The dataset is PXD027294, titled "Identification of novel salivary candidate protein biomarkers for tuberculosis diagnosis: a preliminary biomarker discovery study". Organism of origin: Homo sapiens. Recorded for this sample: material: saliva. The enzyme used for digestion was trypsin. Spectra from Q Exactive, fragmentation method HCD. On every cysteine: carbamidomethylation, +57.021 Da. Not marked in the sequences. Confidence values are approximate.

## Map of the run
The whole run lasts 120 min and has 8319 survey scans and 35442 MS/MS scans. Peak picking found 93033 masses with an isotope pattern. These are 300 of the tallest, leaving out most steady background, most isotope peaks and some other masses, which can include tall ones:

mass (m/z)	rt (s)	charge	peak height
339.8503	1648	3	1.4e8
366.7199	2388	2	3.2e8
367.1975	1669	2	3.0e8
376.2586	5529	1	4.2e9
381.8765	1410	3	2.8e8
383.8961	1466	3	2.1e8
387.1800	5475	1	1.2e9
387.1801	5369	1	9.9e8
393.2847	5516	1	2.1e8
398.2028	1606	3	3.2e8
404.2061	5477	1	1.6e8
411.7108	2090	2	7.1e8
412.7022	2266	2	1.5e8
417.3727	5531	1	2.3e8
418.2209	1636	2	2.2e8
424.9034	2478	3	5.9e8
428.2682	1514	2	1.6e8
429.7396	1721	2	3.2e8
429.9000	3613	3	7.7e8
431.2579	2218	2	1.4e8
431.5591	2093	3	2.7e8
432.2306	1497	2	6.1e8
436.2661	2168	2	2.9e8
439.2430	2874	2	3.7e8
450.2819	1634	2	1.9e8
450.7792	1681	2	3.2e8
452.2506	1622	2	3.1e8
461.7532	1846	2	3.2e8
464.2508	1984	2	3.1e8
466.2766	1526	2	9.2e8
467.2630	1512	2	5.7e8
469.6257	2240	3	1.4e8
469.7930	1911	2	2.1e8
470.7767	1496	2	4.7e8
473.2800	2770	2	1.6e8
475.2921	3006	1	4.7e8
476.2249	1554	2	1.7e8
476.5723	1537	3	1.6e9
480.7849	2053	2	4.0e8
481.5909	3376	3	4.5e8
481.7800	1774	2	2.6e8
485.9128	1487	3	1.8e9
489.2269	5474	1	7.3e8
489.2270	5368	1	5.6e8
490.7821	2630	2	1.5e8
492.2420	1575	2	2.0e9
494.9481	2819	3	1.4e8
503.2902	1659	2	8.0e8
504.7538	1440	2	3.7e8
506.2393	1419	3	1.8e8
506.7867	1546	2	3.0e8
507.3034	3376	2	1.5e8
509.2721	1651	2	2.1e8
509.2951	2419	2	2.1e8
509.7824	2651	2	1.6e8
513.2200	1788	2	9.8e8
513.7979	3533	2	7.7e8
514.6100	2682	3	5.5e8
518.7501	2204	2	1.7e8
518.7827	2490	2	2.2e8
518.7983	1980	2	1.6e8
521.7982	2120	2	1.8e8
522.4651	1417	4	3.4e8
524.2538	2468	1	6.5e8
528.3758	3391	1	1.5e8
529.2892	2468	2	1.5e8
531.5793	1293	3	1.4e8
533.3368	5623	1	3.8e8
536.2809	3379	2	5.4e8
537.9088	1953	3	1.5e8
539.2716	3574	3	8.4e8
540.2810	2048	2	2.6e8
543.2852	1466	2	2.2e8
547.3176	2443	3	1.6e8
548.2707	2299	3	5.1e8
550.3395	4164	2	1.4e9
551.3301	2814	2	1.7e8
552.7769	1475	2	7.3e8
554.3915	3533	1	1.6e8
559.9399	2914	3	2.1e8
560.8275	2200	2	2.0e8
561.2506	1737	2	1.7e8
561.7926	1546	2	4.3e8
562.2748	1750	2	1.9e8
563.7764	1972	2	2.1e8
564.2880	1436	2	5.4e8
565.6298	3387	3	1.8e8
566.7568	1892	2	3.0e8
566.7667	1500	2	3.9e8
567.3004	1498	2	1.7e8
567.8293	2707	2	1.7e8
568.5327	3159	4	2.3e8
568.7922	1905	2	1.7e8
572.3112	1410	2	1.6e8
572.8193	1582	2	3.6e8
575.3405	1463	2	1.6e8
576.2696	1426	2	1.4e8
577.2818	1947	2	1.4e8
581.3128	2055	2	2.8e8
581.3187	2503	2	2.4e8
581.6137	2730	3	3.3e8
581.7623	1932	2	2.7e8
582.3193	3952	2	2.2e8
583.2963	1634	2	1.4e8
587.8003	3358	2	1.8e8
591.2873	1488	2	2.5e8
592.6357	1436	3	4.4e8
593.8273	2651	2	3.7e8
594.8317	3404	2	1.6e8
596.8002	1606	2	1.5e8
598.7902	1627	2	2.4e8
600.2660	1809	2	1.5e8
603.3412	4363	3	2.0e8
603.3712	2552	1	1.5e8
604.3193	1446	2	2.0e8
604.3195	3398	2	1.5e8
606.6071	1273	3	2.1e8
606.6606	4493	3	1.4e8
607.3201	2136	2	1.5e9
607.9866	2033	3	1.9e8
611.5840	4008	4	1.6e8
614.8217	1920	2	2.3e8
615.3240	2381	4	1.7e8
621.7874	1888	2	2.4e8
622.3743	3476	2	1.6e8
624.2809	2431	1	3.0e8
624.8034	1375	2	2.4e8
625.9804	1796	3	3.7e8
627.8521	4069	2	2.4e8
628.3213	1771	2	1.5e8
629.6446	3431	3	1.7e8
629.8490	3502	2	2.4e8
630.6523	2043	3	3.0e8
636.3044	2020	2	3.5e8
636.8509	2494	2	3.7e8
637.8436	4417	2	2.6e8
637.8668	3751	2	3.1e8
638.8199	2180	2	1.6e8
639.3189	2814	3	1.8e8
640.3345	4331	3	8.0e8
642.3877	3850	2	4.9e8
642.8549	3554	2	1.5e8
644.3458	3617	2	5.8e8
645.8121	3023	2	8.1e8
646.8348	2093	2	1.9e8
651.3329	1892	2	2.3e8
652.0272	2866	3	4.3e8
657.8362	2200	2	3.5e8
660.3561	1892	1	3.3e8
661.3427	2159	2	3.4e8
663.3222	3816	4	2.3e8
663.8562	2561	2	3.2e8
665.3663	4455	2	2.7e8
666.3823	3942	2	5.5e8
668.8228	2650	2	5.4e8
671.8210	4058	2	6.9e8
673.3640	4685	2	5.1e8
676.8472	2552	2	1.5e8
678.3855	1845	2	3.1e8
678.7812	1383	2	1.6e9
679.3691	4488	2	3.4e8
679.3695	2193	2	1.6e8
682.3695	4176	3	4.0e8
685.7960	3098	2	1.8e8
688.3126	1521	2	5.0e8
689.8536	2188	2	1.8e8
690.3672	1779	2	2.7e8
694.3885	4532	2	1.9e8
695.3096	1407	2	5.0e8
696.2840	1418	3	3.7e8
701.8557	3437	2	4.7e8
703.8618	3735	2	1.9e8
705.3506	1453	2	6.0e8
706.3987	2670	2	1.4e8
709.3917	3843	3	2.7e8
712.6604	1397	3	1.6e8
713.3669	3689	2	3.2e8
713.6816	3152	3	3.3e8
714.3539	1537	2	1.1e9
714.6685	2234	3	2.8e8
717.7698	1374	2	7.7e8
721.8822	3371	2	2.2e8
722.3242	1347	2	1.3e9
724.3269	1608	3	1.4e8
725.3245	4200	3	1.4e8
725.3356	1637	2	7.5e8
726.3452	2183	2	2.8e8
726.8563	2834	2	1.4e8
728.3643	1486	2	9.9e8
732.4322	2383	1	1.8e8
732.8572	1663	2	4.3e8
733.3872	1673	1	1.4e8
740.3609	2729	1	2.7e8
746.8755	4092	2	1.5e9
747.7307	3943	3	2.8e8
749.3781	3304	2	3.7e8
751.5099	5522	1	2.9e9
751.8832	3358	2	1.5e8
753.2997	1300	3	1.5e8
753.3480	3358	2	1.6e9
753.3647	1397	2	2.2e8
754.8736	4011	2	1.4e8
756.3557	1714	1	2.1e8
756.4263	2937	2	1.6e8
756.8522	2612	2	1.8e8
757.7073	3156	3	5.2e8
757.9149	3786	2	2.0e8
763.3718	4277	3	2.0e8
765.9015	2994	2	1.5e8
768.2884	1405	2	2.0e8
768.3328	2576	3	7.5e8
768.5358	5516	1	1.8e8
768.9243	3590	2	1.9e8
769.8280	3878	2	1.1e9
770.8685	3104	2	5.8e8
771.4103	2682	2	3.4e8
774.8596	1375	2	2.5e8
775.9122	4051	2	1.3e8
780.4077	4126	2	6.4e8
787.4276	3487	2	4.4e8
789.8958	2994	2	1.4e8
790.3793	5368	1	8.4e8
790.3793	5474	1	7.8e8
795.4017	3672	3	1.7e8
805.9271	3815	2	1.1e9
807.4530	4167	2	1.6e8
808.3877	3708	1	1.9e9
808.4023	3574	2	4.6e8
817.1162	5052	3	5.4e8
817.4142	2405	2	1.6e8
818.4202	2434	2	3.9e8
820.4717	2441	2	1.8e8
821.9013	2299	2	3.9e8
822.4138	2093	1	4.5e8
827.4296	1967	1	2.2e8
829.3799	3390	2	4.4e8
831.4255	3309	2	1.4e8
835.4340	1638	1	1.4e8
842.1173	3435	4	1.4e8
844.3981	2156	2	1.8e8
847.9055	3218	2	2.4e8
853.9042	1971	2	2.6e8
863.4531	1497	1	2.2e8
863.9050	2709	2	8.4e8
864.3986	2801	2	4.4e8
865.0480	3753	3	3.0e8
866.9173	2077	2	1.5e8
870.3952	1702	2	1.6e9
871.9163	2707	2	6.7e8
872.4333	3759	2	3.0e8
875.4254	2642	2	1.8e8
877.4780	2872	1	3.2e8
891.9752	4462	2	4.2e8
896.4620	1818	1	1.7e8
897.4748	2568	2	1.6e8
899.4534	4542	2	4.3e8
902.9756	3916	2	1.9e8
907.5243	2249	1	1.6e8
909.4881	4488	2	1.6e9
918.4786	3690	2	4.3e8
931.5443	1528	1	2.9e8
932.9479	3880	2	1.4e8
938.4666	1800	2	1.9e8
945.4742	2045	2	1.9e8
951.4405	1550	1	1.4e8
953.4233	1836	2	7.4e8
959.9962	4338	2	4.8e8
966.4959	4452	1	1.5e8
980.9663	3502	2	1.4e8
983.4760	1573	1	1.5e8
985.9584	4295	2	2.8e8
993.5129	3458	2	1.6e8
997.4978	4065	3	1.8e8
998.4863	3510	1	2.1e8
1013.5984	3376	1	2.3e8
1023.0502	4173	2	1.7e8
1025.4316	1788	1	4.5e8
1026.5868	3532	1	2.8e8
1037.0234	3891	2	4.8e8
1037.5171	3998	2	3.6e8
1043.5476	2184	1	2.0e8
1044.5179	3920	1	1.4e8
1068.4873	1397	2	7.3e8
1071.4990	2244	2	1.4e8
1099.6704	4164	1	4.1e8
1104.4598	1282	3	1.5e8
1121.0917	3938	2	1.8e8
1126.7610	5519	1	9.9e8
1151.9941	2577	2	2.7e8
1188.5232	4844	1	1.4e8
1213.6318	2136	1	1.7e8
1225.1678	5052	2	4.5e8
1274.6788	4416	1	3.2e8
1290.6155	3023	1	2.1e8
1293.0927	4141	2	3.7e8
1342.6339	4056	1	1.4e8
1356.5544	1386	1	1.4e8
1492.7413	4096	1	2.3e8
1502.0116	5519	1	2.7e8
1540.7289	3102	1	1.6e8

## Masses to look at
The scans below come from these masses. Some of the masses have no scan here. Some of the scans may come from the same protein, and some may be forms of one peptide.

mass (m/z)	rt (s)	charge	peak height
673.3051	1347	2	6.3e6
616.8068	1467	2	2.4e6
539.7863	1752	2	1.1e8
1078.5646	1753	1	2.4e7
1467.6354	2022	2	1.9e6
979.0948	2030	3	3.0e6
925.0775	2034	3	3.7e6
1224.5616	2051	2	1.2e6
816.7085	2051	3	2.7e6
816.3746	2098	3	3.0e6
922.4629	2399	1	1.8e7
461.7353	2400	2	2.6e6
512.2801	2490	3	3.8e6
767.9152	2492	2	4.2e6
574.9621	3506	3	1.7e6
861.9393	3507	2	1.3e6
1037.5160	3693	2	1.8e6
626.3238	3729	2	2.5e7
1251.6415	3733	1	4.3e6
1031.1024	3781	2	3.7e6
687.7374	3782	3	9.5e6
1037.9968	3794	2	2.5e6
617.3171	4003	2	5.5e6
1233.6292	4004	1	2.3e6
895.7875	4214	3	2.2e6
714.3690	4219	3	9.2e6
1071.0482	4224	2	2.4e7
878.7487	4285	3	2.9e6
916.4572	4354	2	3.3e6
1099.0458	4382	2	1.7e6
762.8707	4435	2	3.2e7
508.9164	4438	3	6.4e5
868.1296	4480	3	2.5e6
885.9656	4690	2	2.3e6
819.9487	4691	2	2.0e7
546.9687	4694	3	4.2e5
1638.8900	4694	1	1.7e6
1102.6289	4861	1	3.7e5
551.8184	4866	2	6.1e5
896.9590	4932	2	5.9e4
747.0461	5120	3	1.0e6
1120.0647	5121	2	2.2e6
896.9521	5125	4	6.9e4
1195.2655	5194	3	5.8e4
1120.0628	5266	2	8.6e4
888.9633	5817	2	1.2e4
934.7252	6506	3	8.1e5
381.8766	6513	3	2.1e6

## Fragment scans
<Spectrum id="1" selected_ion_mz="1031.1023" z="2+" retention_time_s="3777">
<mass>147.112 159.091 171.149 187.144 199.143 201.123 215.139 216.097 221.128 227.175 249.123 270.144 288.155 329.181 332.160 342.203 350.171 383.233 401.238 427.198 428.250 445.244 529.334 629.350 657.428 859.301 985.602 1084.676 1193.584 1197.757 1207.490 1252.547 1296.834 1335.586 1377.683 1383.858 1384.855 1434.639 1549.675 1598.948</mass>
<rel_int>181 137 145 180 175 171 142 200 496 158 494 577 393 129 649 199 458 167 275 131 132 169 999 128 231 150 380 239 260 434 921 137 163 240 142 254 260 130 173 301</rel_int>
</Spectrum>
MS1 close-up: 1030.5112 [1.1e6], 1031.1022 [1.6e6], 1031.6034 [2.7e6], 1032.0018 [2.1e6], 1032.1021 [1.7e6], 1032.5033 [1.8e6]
Assignment: TFTISQSVLVTNLKPATIK, 99%
Protein: Alpha-2-macroglobulin-like protein 1 (A2ML1, A8K2U0)
Matched peaks:
- y(5), 529.334
- b(3)-18, 332.160
- internal PAT, 270.144
- a(2), 221.128
- b(2), 249.123
- b(3), 350.171
- y(11), 1197.757
- y(9), 985.602
- y(15), 1598.948
- y(13)+i, 1384.855
- y(13), 1383.858
- y(10), 1084.676
- y(6), 657.428
- internal SQ, 216.097
- y(1), 147.112
- internal TI-28, 187.144
- internal IS, 201.123
- b(4)-18, 445.244
- y(12), 1296.834
- internal TI, 215.139
- internal QSVL, 428.250
- internal ISQ, 329.181

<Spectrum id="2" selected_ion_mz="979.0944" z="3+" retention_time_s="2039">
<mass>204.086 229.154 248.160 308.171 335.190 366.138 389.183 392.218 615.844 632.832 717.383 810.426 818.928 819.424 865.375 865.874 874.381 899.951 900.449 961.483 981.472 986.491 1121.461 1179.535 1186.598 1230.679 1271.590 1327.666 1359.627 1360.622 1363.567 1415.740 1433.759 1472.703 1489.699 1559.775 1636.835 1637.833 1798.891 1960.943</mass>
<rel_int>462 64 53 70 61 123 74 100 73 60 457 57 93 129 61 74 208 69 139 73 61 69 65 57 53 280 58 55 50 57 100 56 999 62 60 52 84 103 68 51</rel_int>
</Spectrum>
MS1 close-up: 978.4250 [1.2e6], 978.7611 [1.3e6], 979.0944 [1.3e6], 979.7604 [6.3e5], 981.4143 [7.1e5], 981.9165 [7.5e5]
Assignment: LGHIN[Glycan:HexNAc2Hex8]FTISTK with an M+2 precursor, 90%
Protein: Alpha-2-macroglobulin-like protein 1 (A2ML1, A8K2U0)
Matched peaks:
- Y1, 1433.759
- HexNAc, 204.086
- Y1^2, 717.383
- Y0, 1230.679
- Y3^2+i, 900.449
- Y2^2+i, 819.424
- HexHexNAc, 366.138
- Y2+i, 1637.833
- Y2^2, 818.928
- Y2, 1636.835
- Y0^2, 615.844
- b(3), 308.171
- Y3^2, 899.951
- Y3, 1798.891
- y(3), 335.190
- y(7), 810.426
- y(2), 248.160
- Y4, 1960.943

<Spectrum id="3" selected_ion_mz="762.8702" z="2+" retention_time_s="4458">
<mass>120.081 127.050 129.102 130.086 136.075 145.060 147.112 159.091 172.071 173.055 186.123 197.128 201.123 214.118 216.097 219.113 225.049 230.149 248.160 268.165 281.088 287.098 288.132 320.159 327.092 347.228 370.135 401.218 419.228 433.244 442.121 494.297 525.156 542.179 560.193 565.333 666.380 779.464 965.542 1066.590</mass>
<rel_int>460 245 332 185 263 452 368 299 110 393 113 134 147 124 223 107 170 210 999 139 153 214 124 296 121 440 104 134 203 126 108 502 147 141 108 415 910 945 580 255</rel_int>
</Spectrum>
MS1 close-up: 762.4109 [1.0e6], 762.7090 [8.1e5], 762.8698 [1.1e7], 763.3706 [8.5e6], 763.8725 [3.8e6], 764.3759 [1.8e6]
Assignment: DGN[Deamidated]GNTWLTAFVTK, 55%; DGNGN[Deamidated]TWLTAFVTK, 35%
Protein: Alpha-2-macroglobulin-like protein 1 (A2ML1, A8K2U0)
Matched peaks (top candidate):
- y(2), 248.160
- y(7), 779.464
- y(6), 666.380
- y(8), 965.542
- y(4), 494.297
- F immonium, 120.081
- a(2), 145.060
- y(3), 347.228
- y(5), 565.333
- b(2), 173.055
- y(1), 147.112
- y(1)-18, 129.102
- W immonium, 159.091
- internal TAF, 320.159
- y(9), 1066.590
- internal NT, 216.097
- internal N[Deamidated]GN, 287.098
- y(2)-18, 230.149
- internal TAFV, 419.228
- y(1)-17, 130.086
- internal VT, 201.123
- b(6)-18, 542.179
- internal TWL, 401.218
- internal LTAF, 433.244
- internal TW, 288.132
- b(4)-18, 327.092
- internal GN, 172.071
- b(6), 560.193
- b(5)-17, 442.121
- internal AF, 219.113

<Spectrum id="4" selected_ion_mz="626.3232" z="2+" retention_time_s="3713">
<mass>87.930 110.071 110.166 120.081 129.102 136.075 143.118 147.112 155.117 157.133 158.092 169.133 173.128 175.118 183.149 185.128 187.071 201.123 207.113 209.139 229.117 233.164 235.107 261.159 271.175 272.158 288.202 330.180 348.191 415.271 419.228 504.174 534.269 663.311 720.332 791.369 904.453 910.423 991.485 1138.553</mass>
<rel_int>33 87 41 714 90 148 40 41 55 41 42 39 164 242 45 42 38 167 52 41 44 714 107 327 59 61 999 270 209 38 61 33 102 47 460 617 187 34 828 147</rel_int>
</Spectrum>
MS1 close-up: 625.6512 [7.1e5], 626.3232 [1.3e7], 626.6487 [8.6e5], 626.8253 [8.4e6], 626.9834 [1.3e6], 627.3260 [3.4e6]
Assignment: IFSLAGEMDIR, 99%
Protein: Alpha-2-macroglobulin-like protein 1 (A2ML1, A8K2U0)
Matched peaks:
- y(2), 288.202
- y(9), 991.485
- a(2), 233.164
- F immonium, 120.081
- y(7), 791.369
- y(6), 720.332
- b(2), 261.159
- b(3)-18, 330.180
- y(1), 175.118
- b(3), 348.191
- y(8), 904.453
- internal SL, 201.123
- internal SL-28, 173.128
- y(10), 1138.553
- internal FS, 235.107
- y(4), 534.269
- internal SLA, 272.158
- internal FSLA, 419.228
- y(2)-17, 271.175
- internal FS-28, 207.113
- y(5), 663.311
- internal DI, 229.117
- internal LA, 185.128
- y(1)-17, 158.092
- internal LA-28, 157.133
- internal GE, 187.071

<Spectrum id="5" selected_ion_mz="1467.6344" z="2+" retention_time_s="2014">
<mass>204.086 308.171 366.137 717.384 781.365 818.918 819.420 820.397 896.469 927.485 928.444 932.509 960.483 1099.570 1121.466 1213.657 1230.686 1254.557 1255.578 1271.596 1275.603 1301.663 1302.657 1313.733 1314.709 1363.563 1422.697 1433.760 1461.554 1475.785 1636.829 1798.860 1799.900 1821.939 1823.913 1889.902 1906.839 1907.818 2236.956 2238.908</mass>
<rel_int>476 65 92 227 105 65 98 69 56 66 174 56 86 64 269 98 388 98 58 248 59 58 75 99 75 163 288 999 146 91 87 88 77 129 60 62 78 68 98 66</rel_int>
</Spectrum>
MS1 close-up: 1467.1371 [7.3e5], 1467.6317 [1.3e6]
Assignment: not identified

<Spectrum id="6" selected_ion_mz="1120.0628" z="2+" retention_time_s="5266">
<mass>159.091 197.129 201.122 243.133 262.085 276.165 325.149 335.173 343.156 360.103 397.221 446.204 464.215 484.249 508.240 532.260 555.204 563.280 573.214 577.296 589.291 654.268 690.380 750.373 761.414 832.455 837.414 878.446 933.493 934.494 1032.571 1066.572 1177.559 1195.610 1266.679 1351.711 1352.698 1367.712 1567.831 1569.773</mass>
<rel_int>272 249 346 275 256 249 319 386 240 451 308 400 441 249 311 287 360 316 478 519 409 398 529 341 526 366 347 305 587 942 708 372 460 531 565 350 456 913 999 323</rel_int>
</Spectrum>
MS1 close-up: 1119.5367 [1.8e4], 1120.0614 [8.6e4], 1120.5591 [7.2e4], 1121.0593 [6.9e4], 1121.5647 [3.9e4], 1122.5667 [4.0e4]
Assignment: GGVDDEVSLTAYVTAALLEMGK, 99%
Protein: Alpha-2-macroglobulin-like protein 1 (A2ML1, A8K2U0)
Matched peaks:
- y(15), 1567.831
- y(13), 1367.712
- y(10), 1032.571
- y(9), 933.493
- y(12), 1266.679
- y(11), 1195.610
- y(6), 690.380
- y(7), 761.414
- y(5), 577.296
- b(6), 573.214
- internal DDE, 360.103
- y(4), 464.215
- y(4)-18, 446.204
- b(7)-18, 654.268
- y(3), 335.173
- y(8), 832.455
- b(6)-18, 555.204
- internal SL, 201.122
- internal LE, 243.133

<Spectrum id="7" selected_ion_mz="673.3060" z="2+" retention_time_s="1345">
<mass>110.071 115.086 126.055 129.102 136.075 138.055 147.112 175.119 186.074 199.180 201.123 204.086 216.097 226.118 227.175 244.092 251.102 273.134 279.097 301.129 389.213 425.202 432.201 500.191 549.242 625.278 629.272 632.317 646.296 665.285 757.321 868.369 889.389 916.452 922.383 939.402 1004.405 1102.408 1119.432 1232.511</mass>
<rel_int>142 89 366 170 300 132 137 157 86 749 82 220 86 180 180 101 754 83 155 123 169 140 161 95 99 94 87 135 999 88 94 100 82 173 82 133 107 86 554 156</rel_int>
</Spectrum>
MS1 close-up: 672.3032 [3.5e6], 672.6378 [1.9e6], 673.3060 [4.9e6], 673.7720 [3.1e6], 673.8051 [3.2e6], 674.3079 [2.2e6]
Assignment: ILDS[Formyl]NEPCGGQK, 90%
Protein: Alpha-2-macroglobulin-like protein 1 (A2ML1, A8K2U0)
Matched peaks:
- y(6), 646.296
- a(2), 199.180
- y(10), 1119.432
- b(2), 227.175
- y(1)-18, 129.102
- y(4), 389.213
- y(11), 1232.511
- y(1), 147.112
- y(9), 1004.405
- internal NE, 244.092
- y(5), 549.242
- internal PCGGQ, 500.191
- y(7)-18, 757.321
- y(6)-17, 629.272
- internal NE-28, 216.097
- y(10)-17, 1102.408

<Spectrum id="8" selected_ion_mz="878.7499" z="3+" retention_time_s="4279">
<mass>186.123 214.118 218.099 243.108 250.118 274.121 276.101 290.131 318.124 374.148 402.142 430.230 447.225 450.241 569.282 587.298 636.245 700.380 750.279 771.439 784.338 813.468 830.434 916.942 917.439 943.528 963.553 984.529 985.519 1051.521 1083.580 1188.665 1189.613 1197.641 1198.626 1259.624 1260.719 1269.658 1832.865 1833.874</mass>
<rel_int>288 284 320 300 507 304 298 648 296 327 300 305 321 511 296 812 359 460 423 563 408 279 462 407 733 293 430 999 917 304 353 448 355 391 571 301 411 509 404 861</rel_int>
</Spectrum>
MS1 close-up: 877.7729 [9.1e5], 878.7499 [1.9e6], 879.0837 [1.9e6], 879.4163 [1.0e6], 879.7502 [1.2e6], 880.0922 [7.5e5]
Assignment: WMAGNQLPSGCYANVGN[Deamidated]LLHTAMK, 45%; WMAGNQLPSGCYAN[Deamidated]VGNLLHTAMK, 35%
Protein: Alpha-2-macroglobulin-like protein 1 (A2ML1, A8K2U0), if the peptide is right
Matched peaks (top candidate):
- y(9), 985.519
- y(17), 1833.874
- y(5), 587.298
- y(17)^2, 917.439
- a(2), 290.131
- y(11), 1198.626
- y(4), 450.241
- y(12), 1269.658
- y(6), 700.380
- b(7)-17, 784.338
- internal PSGCYA, 636.245
- internal MAGN, 374.148
- internal NQ, 243.108
- internal PSGC, 402.142
- y(5)-18, 569.282
- b(2), 318.124
- internal NV-28, 186.123
- internal NV, 214.118
- y(7), 813.468

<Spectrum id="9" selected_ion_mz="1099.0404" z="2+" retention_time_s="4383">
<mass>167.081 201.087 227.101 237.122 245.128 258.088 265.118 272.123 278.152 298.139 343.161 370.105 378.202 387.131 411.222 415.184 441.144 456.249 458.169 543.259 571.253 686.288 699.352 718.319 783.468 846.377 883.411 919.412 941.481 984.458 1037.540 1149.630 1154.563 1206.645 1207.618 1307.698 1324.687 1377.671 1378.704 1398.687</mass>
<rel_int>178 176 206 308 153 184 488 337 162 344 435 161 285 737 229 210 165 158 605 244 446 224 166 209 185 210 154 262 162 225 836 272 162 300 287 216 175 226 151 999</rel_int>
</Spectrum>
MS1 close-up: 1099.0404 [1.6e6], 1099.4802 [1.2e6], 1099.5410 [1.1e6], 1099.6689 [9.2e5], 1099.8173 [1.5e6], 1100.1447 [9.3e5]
Assignment: AAEAIDDIPFGITSNSDVFSK, 90%
Protein: Protein disulfide-isomerase (P4HB, P07237)
Matched peaks:
- y(13), 1398.687
- b(4), 343.161
- b(3), 272.123
- y(9), 984.458
- y(11), 1154.563
- b(5), 456.249
- y(8), 883.411

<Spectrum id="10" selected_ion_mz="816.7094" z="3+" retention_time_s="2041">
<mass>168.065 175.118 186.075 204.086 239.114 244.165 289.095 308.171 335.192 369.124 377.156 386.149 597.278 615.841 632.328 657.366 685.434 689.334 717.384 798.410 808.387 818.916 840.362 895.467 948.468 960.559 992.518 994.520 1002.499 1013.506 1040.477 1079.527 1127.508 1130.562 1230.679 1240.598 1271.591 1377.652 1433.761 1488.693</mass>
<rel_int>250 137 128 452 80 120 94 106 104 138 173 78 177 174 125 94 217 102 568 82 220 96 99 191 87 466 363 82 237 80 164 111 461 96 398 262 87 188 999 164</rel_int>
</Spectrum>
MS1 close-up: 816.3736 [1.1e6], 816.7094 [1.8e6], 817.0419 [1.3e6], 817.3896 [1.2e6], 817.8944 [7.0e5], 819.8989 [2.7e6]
Assignment: LGHIN[Glycan:HexNAc2Hex5]FTISTK with an M+1 precursor, 90%
Protein: Alpha-2-macroglobulin-like protein 1 (A2ML1, A8K2U0)
Matched peaks:
- Y1, 1433.761
- Y1^2, 717.384
- HexNAc, 204.086
- Y0, 1230.679
- HexNAc-2H2O, 168.065
- Y0^2, 615.841
- HexNAc-H2O, 186.075
- b(3), 308.171
- y(3), 335.192
- Y2^2, 818.916

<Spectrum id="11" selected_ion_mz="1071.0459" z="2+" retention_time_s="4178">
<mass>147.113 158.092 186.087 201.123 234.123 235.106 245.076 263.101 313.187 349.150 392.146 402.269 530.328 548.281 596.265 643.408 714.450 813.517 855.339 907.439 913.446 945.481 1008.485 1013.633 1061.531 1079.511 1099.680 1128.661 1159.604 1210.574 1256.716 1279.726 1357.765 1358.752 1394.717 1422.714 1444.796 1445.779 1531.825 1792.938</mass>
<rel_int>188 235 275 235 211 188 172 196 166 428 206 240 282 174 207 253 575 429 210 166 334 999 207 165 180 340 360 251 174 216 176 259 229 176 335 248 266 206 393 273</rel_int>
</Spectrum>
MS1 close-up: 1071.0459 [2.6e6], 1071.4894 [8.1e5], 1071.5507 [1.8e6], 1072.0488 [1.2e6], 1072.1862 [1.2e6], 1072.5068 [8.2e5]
Assignment: NAYGGFSSTQDTVVALQALAK, 99%
Protein: Alpha-2-macroglobulin-like protein 1 (A2ML1, A8K2U0)
Matched peaks:
- y(7), 714.450
- y(8), 813.517
- b(3), 349.150
- y(15), 1531.825
- y(5), 530.328
- b(2), 186.087
- y(18), 1792.938
- y(14), 1444.796
- y(6), 643.408
- y(11), 1128.661
- y(4), 402.269
- y(2)-17, 201.123
- a(2), 158.092
- y(13), 1357.765
- internal AY, 235.106
- y(1), 147.113
- y(12), 1256.716
- internal ALQ, 313.187
- y(10), 1013.633

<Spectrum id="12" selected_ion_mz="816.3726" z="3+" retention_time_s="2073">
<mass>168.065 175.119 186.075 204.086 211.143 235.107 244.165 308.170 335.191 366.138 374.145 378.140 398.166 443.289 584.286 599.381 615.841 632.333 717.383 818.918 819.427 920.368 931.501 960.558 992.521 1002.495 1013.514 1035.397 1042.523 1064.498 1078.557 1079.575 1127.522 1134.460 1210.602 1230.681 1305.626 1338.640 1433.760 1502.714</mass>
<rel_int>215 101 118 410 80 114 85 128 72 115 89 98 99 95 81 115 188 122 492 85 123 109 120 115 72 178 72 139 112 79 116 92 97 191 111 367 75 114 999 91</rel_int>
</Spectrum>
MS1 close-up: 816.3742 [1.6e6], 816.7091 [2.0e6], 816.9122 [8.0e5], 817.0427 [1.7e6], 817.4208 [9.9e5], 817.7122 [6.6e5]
Assignment: LGHIN[Glycan:HexNAc2Hex5]FTISTK, 90%
Protein: Alpha-2-macroglobulin-like protein 1 (A2ML1, A8K2U0)
Matched peaks:
- Y1, 1433.760
- Y1^2, 717.383
- HexNAc, 204.086
- Y0, 1230.681
- HexNAc-2H2O, 168.065
- Y0^2, 615.841
- b(3), 308.170
- Y2^2+i, 819.427
- HexNAc-H2O, 186.075
- HexHexNAc, 366.138
- Y2^2, 818.918
- y(3), 335.191

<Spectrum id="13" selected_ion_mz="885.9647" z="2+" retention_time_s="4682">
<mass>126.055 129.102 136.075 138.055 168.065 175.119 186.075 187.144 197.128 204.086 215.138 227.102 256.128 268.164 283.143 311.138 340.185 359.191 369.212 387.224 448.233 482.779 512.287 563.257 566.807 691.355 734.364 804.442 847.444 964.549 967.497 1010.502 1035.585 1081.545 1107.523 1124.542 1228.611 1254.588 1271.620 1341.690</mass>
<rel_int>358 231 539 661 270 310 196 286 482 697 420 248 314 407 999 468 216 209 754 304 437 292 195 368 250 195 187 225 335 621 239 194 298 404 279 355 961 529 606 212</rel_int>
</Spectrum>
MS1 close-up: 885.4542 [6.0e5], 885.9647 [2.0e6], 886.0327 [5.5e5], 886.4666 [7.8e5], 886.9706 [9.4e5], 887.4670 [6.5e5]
Assignment: unassigned

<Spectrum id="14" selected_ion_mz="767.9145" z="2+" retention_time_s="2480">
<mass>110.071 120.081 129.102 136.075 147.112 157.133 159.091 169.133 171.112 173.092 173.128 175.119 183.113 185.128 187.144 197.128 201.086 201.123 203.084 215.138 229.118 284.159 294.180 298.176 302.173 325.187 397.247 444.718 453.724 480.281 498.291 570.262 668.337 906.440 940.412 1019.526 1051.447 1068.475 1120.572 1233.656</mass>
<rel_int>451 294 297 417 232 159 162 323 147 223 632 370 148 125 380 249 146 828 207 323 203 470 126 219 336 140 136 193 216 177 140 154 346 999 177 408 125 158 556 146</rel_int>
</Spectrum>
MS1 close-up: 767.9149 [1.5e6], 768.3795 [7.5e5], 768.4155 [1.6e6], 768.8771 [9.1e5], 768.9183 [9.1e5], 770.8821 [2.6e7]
Assignment: SLTLTIHTSYVGSR, 99%
Protein: Alpha-2-macroglobulin-like protein 1 (A2ML1, A8K2U0)
Matched peaks:
- y(8), 906.440
- b(2), 201.123
- a(2), 173.128
- y(10), 1120.572
- b(3)-18, 284.159
- H immonium, 110.071
- Y immonium, 136.075
- y(9), 1019.526
- internal LT-28, 187.144
- y(1), 175.119
- y(6), 668.337
- b(3), 302.173
- internal LT, 215.138
- internal LT-18, 197.128
- y(8)^2, 453.724
- y(8)-18^2, 444.718
- b(2)-18, 183.113
- y(11), 1233.656
- b(5)-18, 498.291
- b(4)-18, 397.247

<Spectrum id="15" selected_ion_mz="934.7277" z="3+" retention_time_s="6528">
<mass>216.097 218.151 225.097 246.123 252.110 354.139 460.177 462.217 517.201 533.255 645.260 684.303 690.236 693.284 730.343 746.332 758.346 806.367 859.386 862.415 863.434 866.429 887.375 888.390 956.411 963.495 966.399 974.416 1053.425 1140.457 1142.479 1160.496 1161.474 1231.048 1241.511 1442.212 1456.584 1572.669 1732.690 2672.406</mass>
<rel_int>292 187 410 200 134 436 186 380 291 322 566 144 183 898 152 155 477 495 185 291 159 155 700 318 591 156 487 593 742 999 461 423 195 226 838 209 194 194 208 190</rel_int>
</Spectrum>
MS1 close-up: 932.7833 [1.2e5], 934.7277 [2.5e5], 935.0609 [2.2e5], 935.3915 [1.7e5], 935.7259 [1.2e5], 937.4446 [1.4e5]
Assignment: not identified

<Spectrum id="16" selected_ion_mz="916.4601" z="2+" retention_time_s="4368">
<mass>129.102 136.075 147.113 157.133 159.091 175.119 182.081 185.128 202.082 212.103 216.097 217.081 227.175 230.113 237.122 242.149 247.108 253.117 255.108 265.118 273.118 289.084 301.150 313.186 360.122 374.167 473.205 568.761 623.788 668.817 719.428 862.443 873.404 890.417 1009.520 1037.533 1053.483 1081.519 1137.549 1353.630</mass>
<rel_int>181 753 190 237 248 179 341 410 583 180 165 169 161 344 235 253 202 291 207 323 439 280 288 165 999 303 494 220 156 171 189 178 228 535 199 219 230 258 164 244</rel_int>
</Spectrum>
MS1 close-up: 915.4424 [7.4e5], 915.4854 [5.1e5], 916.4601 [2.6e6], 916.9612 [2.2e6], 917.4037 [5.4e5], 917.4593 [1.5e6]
Assignment: NSATSTTNLYTQALLAY, 99%
Protein: Alpha-2-macroglobulin-like protein 1 (A2ML1, A8K2U0)
Matched peaks:
- Y immonium, 136.075
- b(2), 202.082
- b(9), 890.417
- b(3), 273.118
- y(1), 182.081
- b(4), 374.167
- y(2), 253.117
- internal TQA, 301.150
- b(13), 1353.630
- b(10), 1053.483
- b(3)-18, 255.108
- internal QAL, 313.186

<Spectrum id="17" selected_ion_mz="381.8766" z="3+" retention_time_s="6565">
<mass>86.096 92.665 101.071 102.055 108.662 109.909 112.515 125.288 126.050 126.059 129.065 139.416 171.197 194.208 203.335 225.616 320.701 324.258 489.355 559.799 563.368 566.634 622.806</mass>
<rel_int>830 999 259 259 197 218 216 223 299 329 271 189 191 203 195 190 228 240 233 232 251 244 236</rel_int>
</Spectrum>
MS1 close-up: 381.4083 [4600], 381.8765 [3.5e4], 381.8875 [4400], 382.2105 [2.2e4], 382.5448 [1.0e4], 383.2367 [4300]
Assignment: unknown

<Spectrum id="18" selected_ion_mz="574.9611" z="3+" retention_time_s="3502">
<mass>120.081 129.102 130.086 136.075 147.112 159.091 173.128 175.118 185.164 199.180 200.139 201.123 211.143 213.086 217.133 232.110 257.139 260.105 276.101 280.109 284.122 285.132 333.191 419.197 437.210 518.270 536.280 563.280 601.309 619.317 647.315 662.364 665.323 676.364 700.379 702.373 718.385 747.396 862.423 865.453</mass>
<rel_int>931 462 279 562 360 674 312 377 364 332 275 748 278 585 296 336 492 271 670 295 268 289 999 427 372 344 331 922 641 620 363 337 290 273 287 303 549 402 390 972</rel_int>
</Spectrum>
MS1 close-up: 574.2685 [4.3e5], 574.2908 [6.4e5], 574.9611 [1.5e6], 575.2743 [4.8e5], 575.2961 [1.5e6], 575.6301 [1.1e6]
Assignment: EAVHVT[Formyl]VPDAITEWK, 85%
Protein: Alpha-2-macroglobulin-like protein 1 (A2ML1, A8K2U0)
Matched peaks:
- y(2), 333.191
- y(4), 563.280
- W immonium, 159.091
- y(1)-18, 129.102
- b(4)-18, 419.197
- y(6), 747.396
- y(7), 862.423
- b(4), 437.210
- b(6)-18, 647.315
- y(1), 147.112
- b(5)-18, 518.270
- b(5), 536.280
- b(6), 665.323
- y(1)-17, 130.086
- y(5), 676.364
- internal PDA, 284.122

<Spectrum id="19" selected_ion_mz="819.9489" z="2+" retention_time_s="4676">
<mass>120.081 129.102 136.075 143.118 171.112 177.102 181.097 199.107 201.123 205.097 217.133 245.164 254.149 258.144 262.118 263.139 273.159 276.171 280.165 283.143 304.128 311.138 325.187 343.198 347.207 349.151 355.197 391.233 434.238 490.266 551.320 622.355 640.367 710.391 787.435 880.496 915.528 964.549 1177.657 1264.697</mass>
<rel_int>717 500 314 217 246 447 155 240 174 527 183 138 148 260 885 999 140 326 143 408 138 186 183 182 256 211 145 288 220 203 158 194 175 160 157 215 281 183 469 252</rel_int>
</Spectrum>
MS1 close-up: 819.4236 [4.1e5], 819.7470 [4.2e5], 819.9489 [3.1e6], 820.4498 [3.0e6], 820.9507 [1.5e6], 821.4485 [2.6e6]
Assignment: GFGLSPTVGLTAFKPF, 99%
Protein: Alpha-2-macroglobulin-like protein 1 (A2ML1, A8K2U0)
Matched peaks:
- y(2), 263.139
- b(3), 262.118
- F immonium, 120.081
- b(2), 205.097
- y(11), 1177.657
- a(2), 177.102
- internal FK, 276.171
- y(3), 391.233
- internal GLS, 258.144
- internal AFK, 347.207
- y(12), 1264.697
- internal GL, 171.112
- internal PT, 199.107
- internal GL-28, 143.118
- y(8), 880.496
- internal GLTA, 343.198
- internal LS, 201.123
- y(6), 710.391
- internal PT-18, 181.097
- internal GLSP, 355.197

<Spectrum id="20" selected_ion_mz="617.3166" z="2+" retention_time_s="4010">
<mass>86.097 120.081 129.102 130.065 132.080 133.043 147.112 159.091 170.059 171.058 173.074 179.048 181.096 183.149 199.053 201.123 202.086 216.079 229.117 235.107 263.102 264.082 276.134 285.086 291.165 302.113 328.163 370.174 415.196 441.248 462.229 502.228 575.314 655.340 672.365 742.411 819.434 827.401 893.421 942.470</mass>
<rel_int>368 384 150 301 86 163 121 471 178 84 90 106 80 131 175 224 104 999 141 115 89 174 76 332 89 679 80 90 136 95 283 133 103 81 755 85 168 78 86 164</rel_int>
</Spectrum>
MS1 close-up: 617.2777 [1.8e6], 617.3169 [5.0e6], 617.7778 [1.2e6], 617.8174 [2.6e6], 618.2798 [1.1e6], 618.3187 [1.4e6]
Assignment: WDLFPIGNSGK, 99%
Protein: Alpha-2-macroglobulin-like protein 1 (A2ML1, A8K2U0)
Matched peaks:
- y(7), 672.365
- b(2), 302.113
- W immonium, 159.091
- F immonium, 120.081
- L/I immonium, 86.097
- y(5), 462.229
- internal DL-28, 201.123
- y(8), 819.434
- y(1)-18, 129.102
- internal DL, 229.117
- b(3), 415.196
- y(1), 147.112
- y(6), 575.314
- y(3), 291.165
- y(7)-17, 655.340

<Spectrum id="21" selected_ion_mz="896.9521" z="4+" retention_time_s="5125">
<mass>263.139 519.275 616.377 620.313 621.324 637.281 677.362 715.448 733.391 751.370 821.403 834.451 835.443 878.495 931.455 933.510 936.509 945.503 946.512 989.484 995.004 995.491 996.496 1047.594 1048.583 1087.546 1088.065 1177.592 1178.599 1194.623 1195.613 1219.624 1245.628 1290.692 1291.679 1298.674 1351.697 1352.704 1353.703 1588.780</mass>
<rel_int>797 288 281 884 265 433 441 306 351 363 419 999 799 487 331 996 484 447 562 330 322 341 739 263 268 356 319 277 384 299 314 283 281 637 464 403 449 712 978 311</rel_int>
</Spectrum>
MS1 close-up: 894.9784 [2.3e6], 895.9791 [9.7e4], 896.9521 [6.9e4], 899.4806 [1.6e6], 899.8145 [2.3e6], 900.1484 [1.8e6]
Assignment: LVFQQDTLPNVPGMYTLEASGQGCVYVQTVLR with an M+1 precursor, 40%; LVFQQDTLPN[Deamidated]VPGMYTLEASGQGCVYVQTVLR, 15%
Protein: Alpha-2-macroglobulin-like protein 1 (A2ML1, A8K2U0), if the peptide is right
Matched peaks (top candidate):
- b(12)+i, 1353.703
- b(12), 1352.704
- b(8)+i, 946.512
- y(7), 878.495
- b(8), 945.503
- y(10)-17+i, 1178.599
- y(6), 715.448
- y(10), 1194.623
- y(5), 616.377
- y(10)-17, 1177.592

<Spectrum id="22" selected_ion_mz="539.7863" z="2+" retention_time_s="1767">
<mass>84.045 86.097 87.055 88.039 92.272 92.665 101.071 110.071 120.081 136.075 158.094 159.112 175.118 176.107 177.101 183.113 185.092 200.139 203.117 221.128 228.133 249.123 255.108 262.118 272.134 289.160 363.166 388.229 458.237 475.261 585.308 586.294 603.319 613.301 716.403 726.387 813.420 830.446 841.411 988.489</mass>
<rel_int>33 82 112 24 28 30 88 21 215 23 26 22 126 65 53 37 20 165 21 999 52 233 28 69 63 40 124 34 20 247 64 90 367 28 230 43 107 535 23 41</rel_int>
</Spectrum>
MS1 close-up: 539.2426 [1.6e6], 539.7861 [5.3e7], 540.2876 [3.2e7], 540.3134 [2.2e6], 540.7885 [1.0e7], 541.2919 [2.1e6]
Assignment: TFNIQSVNR, 99%
Protein: Alpha-2-macroglobulin-like protein 1 (A2ML1, A8K2U0)
Matched peaks:
- a(2), 221.128
- y(7), 830.446
- y(5), 603.319
- y(4), 475.261
- b(2), 249.123
- y(6), 716.403
- F immonium, 120.081
- internal NI-28, 200.139
- y(1), 175.118
- b(3), 363.166
- N immonium, 87.055
- y(7)-17, 813.420
- b(5)-18, 586.294
- Q immonium, 101.071
- L/I immonium, 86.097
- internal FN, 262.118
- y(5)-18, 585.308
- y(2)-17, 272.134
- internal NI, 228.133
- y(2), 289.160
- y(3), 388.229
- Q-17 immonium, 84.045
- y(1)-17, 158.094
- b(4)-18, 458.237

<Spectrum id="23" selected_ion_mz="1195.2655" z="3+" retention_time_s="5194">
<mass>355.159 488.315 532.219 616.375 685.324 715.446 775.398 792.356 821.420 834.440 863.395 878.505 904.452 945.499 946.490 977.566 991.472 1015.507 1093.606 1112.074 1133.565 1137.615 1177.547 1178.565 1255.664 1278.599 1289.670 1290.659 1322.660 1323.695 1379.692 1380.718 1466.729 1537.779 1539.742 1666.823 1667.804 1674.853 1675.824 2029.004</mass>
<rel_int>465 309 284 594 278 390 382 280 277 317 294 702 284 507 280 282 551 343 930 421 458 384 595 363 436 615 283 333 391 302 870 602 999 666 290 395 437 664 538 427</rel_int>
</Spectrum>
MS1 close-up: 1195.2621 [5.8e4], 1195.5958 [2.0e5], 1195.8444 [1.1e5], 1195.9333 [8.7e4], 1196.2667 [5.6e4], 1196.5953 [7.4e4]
Assignment: LVFQQDTLPNVPGMYTLEASGQGCVYVQTVLR, 90%
Protein: Alpha-2-macroglobulin-like protein 1 (A2ML1, A8K2U0)
Matched peaks:
- y(13), 1466.729
- y(12), 1379.692
- y(7), 878.505
- y(14), 1537.779
- y(5), 616.375
- b(8), 945.499
- b(11), 1255.664
- b(18)-18, 2029.004
- y(15), 1666.823
- y(6), 715.446
- y(9), 1137.615
- y(4), 488.315
- y(28)-18^2, 1539.742
- y(8), 977.566

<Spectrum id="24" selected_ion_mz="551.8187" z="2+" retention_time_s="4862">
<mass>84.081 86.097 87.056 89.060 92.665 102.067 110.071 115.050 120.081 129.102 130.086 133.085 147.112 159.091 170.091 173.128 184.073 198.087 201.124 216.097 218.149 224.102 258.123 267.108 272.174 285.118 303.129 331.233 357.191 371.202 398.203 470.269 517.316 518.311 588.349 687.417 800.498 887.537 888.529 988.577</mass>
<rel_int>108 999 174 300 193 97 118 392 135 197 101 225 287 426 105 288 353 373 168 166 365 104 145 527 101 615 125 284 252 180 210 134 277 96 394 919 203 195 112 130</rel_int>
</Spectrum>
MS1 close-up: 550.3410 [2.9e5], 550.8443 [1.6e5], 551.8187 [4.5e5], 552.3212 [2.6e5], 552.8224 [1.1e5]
Assignment: [Carbamyl]-ATSIVAWLAK, 90%
Protein: Alpha-2-macroglobulin-like protein 1 (A2ML1, A8K2U0)
Matched peaks:
- L/I immonium, 86.097
- y(6), 687.417
- b(3)-18, 285.118
- W immonium, 159.091
- y(5), 588.349
- b(1), 115.050
- b(2)-18, 198.087
- y(2), 218.149
- y(1), 147.112
- y(3), 331.233
- y(4), 517.316
- internal VAW, 357.191
- b(4)-18, 398.203
- y(7), 800.498
- y(1)-18, 129.102
- y(8), 887.537
- a(1), 87.056
- y(2)-17, 201.124
- b(2), 216.097
- internal AW, 258.123
- y(9), 988.577
- b(3), 303.129
- K-17 immonium, 84.081
- y(1)-17, 130.086

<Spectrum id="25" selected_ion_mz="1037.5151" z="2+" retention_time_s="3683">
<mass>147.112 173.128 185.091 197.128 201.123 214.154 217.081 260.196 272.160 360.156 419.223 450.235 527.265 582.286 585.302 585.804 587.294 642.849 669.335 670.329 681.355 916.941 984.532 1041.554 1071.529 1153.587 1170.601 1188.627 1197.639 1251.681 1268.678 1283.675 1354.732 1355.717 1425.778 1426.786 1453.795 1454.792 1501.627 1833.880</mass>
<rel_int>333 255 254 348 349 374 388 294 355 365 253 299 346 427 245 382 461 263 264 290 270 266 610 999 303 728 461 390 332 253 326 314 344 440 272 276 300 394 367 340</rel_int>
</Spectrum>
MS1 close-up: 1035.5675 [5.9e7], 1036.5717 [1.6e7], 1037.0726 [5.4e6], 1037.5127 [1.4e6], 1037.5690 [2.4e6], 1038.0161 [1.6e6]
Assignment: QLPSGCYANVGNLLHTAMK, 90%
Protein: Alpha-2-macroglobulin-like protein 1 (A2ML1, A8K2U0)
Matched peaks:
- y(9), 984.532
- y(5), 587.294
- a(2), 214.154
- y(1), 147.112
- y(11), 1197.639
- y(12), 1268.678
- y(4), 450.235
- y(17)^2, 916.941

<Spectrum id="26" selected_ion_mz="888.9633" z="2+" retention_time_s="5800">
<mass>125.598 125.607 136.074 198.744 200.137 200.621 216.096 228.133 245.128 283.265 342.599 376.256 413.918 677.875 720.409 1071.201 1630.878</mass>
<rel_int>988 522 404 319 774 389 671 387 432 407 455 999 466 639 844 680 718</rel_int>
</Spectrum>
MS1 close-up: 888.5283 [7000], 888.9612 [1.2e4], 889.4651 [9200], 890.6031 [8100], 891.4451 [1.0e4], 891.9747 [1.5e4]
Assignment: no peptide assigned

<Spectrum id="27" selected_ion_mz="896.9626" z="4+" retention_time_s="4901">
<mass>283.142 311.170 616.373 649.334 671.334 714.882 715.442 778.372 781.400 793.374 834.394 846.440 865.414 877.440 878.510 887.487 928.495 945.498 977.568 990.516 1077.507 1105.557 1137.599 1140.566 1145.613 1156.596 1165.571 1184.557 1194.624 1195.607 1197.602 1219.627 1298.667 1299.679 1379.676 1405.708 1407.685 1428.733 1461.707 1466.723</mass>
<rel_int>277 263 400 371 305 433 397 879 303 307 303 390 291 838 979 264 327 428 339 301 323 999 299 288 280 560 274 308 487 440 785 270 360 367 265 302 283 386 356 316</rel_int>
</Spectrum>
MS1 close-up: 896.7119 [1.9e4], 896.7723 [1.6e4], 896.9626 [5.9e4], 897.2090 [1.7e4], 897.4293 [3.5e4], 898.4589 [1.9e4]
Assignment: LVFQQDTLPNVPGMYTLEASGQGCVYVQTVLR with an M+1 precursor, 85%
Protein: Alpha-2-macroglobulin-like protein 1 (A2ML1, A8K2U0)
Matched peaks:
- y(7), 878.510
- b(10), 1156.596
- y(10), 1194.624
- b(8), 945.498
- y(5), 616.373
- y(6), 715.442
- y(8), 977.568
- y(13), 1466.723
- y(9), 1137.599
- internal PNV, 311.170

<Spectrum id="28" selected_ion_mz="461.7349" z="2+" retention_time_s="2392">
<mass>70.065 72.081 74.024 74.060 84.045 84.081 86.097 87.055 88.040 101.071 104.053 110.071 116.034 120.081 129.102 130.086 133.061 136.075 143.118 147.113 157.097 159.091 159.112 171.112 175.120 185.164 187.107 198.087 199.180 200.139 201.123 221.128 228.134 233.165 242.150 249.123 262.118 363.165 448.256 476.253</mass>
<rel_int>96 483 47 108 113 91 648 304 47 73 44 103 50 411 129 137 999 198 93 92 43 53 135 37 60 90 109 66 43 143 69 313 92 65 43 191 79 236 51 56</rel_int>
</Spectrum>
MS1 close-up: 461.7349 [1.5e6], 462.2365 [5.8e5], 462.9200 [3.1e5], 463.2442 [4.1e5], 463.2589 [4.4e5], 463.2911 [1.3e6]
Against scan 22, the neutral mass is about 156.10 Da lighter. Shared peaks include scan 22's b(2) and b(3). Shifted by that mass: that scan's y(2) to 133.061 (y(1) here).
Assignment: TFNIQSVN, 90%
Protein: Alpha-2-macroglobulin-like protein 1 (A2ML1, A8K2U0)
Matched peaks:
- y(1), 133.061
- L/I immonium, 86.097
- V immonium, 72.081
- F immonium, 120.081
- a(2), 221.128
- N immonium, 87.055
- b(3), 363.165
- b(2), 249.123
- internal NI-28, 200.139
- internal SV-28, 159.112
- Q-17 immonium, 84.045
- internal SV, 187.107
- a(1), 74.060
- internal NI, 228.134
- internal FN, 262.118
- Q immonium, 101.071
- b(4), 476.253
- a(4), 448.256
- y(1)-17, 116.034
- internal IQ, 242.150

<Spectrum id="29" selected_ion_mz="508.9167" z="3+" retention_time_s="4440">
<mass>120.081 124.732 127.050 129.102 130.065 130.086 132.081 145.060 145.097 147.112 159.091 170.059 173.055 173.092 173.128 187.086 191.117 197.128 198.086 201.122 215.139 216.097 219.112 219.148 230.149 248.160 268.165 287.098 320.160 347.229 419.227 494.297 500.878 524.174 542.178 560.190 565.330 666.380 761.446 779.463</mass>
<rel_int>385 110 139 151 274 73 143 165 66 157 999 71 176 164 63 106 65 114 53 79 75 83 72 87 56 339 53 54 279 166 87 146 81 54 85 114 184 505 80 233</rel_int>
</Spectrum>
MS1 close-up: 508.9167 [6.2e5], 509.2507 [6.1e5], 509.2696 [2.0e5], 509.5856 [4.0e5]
Assignment: DGNGN[Deamidated]TWLTAFVTK, 50%; DGN[Deamidated]GNTWLTAFVTK, 40%
Protein: Alpha-2-macroglobulin-like protein 1 (A2ML1, A8K2U0)
Matched peaks (top candidate):
- W immonium, 159.091
- y(6), 666.380
- F immonium, 120.081
- y(2), 248.160
- internal TAF, 320.160
- y(7), 779.463
- y(5), 565.330
- b(2), 173.055
- y(3), 347.229
- a(2), 145.060
- internal TA, 173.092
- y(1), 147.112
- y(1)-18, 129.102
- y(4), 494.297
- b(6), 560.190
- internal LT-18, 197.128
- internal TAFV, 419.227
- b(6)-18, 542.178
- y(7)-18, 761.446
- internal VT, 201.122
- internal LT, 215.139
- y(1)-17, 130.086
- internal AF, 219.112
- internal TA-28, 145.097
- internal AF-28, 191.117
- internal VT-28, 173.128
- y(2)-18, 230.149
- b(3), 287.098

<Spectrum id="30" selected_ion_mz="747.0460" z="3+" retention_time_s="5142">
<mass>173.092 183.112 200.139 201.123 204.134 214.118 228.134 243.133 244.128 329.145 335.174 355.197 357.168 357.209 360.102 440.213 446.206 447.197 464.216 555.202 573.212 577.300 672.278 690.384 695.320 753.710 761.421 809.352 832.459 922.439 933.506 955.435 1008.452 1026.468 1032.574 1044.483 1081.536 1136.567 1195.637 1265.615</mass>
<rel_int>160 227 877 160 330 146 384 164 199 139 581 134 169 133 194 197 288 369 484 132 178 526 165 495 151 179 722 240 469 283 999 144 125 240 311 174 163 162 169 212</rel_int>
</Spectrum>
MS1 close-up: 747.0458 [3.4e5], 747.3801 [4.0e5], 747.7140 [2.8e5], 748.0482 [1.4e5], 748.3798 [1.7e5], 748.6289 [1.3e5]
Same neutral mass as scan 6, in a different charge state, but 2 min earlier. Shared peaks include scan 6's y(3), y(4), y(5), y(6), y(7), y(8), y(9) and y(10).
Assignment: GGVDDEVSLTAYVTAALLEMGK, 99%
Protein: Alpha-2-macroglobulin-like protein 1 (A2ML1, A8K2U0)
Matched peaks:
- y(9), 933.506
- y(7), 761.421
- y(3), 335.174
- y(5), 577.300
- y(6), 690.384
- y(4), 464.216
- y(8), 832.459
- y(2), 204.134
- y(10), 1032.574
- y(4)-18, 446.206
- b(11)-18, 1026.468
- internal SL-18, 183.112
- internal TAA, 244.128
- internal DDE, 360.102
- b(6), 573.212
- b(11), 1044.483
- y(11), 1195.637
- b(7), 672.278
- internal LE, 243.133
- internal TA, 173.092
- internal SL, 201.123
- b(3), 214.118
- b(10)-18, 955.435
- b(4), 329.145
- b(6)-18, 555.202

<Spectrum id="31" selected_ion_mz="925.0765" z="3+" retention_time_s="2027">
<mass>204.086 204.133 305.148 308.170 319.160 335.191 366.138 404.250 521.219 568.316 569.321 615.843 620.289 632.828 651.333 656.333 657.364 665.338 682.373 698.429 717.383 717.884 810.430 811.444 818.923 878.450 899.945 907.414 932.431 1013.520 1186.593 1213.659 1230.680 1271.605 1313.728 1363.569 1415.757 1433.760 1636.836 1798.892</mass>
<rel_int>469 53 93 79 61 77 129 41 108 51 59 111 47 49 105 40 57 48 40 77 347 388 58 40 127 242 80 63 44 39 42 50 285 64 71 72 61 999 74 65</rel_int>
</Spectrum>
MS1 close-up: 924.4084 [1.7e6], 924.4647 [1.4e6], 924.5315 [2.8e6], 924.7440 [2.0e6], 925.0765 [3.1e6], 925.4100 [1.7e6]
Assignment: LGHIN[Glycan:HexNAc2Hex7]FTISTK with an M+2 precursor, 90%
Protein: Alpha-2-macroglobulin-like protein 1 (A2ML1, A8K2U0)
Matched peaks:
- Y1, 1433.760
- HexNAc, 204.086
- Y1^2+i, 717.884
- Y1^2, 717.383
- Y0, 1230.680
- HexHexNAc, 366.138
- Y2^2, 818.923
- Y0^2, 615.843
- Y3^2, 899.945
- b(3), 308.170
- y(3), 335.191
- Y2, 1636.836
- Y3, 1798.892
- y(7), 810.430
- b(6)-17, 665.338
- b(6), 682.373

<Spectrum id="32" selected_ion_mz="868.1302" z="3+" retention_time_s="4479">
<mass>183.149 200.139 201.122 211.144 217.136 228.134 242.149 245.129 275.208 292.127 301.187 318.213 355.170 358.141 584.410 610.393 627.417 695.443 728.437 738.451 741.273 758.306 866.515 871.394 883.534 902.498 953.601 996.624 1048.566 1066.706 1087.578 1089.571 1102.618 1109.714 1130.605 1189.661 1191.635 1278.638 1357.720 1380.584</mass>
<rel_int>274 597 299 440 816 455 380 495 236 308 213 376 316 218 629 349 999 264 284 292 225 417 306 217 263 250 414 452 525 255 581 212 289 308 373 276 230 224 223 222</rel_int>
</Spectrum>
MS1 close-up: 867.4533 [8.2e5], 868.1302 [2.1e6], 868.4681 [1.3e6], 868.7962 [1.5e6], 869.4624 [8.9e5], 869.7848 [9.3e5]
Assignment: MLSGFSPMEGTNQLLLQQPLVK[Carbamyl]K, 35%
Protein: Alpha-2-macroglobulin-like protein 1 (A2ML1, A8K2U0), if the peptide is right
Matched peaks:
- y(5), 627.417
- a(2), 217.136
- b(2), 245.129
- y(8), 996.624
- y(2), 318.213
- y(5)-17, 610.393
- internal SGF, 292.127
- y(9), 1109.714
- y(7)-17, 866.515
- y(6)-17, 738.451
- y(7), 883.534
- b(13), 1380.584
- internal PME, 358.141
- y(2)-17, 301.187

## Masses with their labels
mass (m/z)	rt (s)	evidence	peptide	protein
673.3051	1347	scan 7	ILDS[Formyl]NEPCGGQK	A2ML1
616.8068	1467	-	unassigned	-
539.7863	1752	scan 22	TFNIQSVNR	A2ML1
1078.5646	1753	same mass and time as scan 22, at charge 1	TFNIQSVNR	A2ML1
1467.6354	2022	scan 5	unassigned	-
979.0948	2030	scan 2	LGHIN[Glycan:HexNAc2Hex8]FTISTK with an M+2 precursor	A2ML1
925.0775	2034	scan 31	LGHIN[Glycan:HexNAc2Hex7]FTISTK with an M+2 precursor	A2ML1
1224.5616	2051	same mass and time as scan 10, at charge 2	LGHIN[Glycan:HexNAc2Hex5]FTISTK with an M+1 precursor	A2ML1
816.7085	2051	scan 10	LGHIN[Glycan:HexNAc2Hex5]FTISTK with an M+1 precursor	A2ML1
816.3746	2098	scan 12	LGHIN[Glycan:HexNAc2Hex5]FTISTK	A2ML1
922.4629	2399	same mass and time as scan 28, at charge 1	TFNIQSVN	A2ML1
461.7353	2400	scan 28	TFNIQSVN	A2ML1
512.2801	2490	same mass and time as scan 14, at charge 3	SLTLTIHTSYVGSR	A2ML1
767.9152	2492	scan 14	SLTLTIHTSYVGSR	A2ML1
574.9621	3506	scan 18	EAVHVT[Formyl]VPDAITEWK	A2ML1
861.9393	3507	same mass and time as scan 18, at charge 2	EAVHVT[Formyl]VPDAITEWK	A2ML1
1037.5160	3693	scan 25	QLPSGCYANVGNLLHTAMK	A2ML1
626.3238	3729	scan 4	IFSLAGEMDIR	A2ML1
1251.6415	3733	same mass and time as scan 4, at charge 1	IFSLAGEMDIR	A2ML1
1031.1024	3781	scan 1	TFTISQSVLVTNLKPATIK	A2ML1
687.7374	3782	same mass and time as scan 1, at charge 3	TFTISQSVLVTNLKPATIK	A2ML1
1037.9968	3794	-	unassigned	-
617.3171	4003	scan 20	WDLFPIGNSGK	A2ML1
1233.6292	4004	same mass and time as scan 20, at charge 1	WDLFPIGNSGK	A2ML1
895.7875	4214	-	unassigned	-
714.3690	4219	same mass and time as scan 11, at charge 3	NAYGGFSSTQDTVVALQALAK	A2ML1
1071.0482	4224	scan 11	NAYGGFSSTQDTVVALQALAK	A2ML1
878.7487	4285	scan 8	WMAGNQLPSGCYANVGN[Deamidated]LLHTAMK (only a guess)	A2ML1, if the peptide is right
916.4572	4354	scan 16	NSATSTTNLYTQALLAY	A2ML1
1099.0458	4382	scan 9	AAEAIDDIPFGITSNSDVFSK	P4HB
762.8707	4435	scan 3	DGN[Deamidated]GNTWLTAFVTK (site uncertain)	A2ML1
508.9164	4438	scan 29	DGNGN[Deamidated]TWLTAFVTK (uncertain)	A2ML1
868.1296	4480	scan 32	MLSGFSPMEGTNQLLLQQPLVK[Carbamyl]K (only a guess)	A2ML1, if the peptide is right
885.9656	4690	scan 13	unassigned	-
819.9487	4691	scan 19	GFGLSPTVGLTAFKPF	A2ML1
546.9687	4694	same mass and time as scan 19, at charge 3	GFGLSPTVGLTAFKPF	A2ML1
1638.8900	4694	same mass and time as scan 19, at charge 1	GFGLSPTVGLTAFKPF	A2ML1
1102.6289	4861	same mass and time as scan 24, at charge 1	[Carbamyl]-ATSIVAWLAK	A2ML1
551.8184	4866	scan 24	[Carbamyl]-ATSIVAWLAK	A2ML1
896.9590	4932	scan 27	LVFQQDTLPNVPGMYTLEASGQGCVYVQTVLR with an M+1 precursor	A2ML1
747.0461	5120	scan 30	GGVDDEVSLTAYVTAALLEMGK	A2ML1
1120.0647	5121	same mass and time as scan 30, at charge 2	GGVDDEVSLTAYVTAALLEMGK	A2ML1
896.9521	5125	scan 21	LVFQQDTLPNVPGMYTLEASGQGCVYVQTVLR with an M+1 precursor (only a guess)	A2ML1, if the peptide is right
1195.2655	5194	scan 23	LVFQQDTLPNVPGMYTLEASGQGCVYVQTVLR	A2ML1
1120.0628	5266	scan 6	GGVDDEVSLTAYVTAALLEMGK	A2ML1
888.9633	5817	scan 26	unassigned	-
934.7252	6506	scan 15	unassigned	-
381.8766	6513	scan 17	unassigned	-

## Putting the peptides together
- Scans 1, 2, 3, 4, 6, 7, 10, 11, 12, 14, 16, 18, 19, 20, 22, 23, 24, 25, 27, 28, 29, 30 and 31: 17 peptides of Alpha-2-macroglobulin-like protein 1 (A2ML1, A8K2U0). These scans cover residues 739-764, 775-790, 863-885, 1030-1043, 1070-1110, 1126-1153, 1218-1227, 1230-1250, 1275-1315, 1346-1359 and 1416-1434 of its 1454 residues. Scans 8, 21 and 32 may belong here too.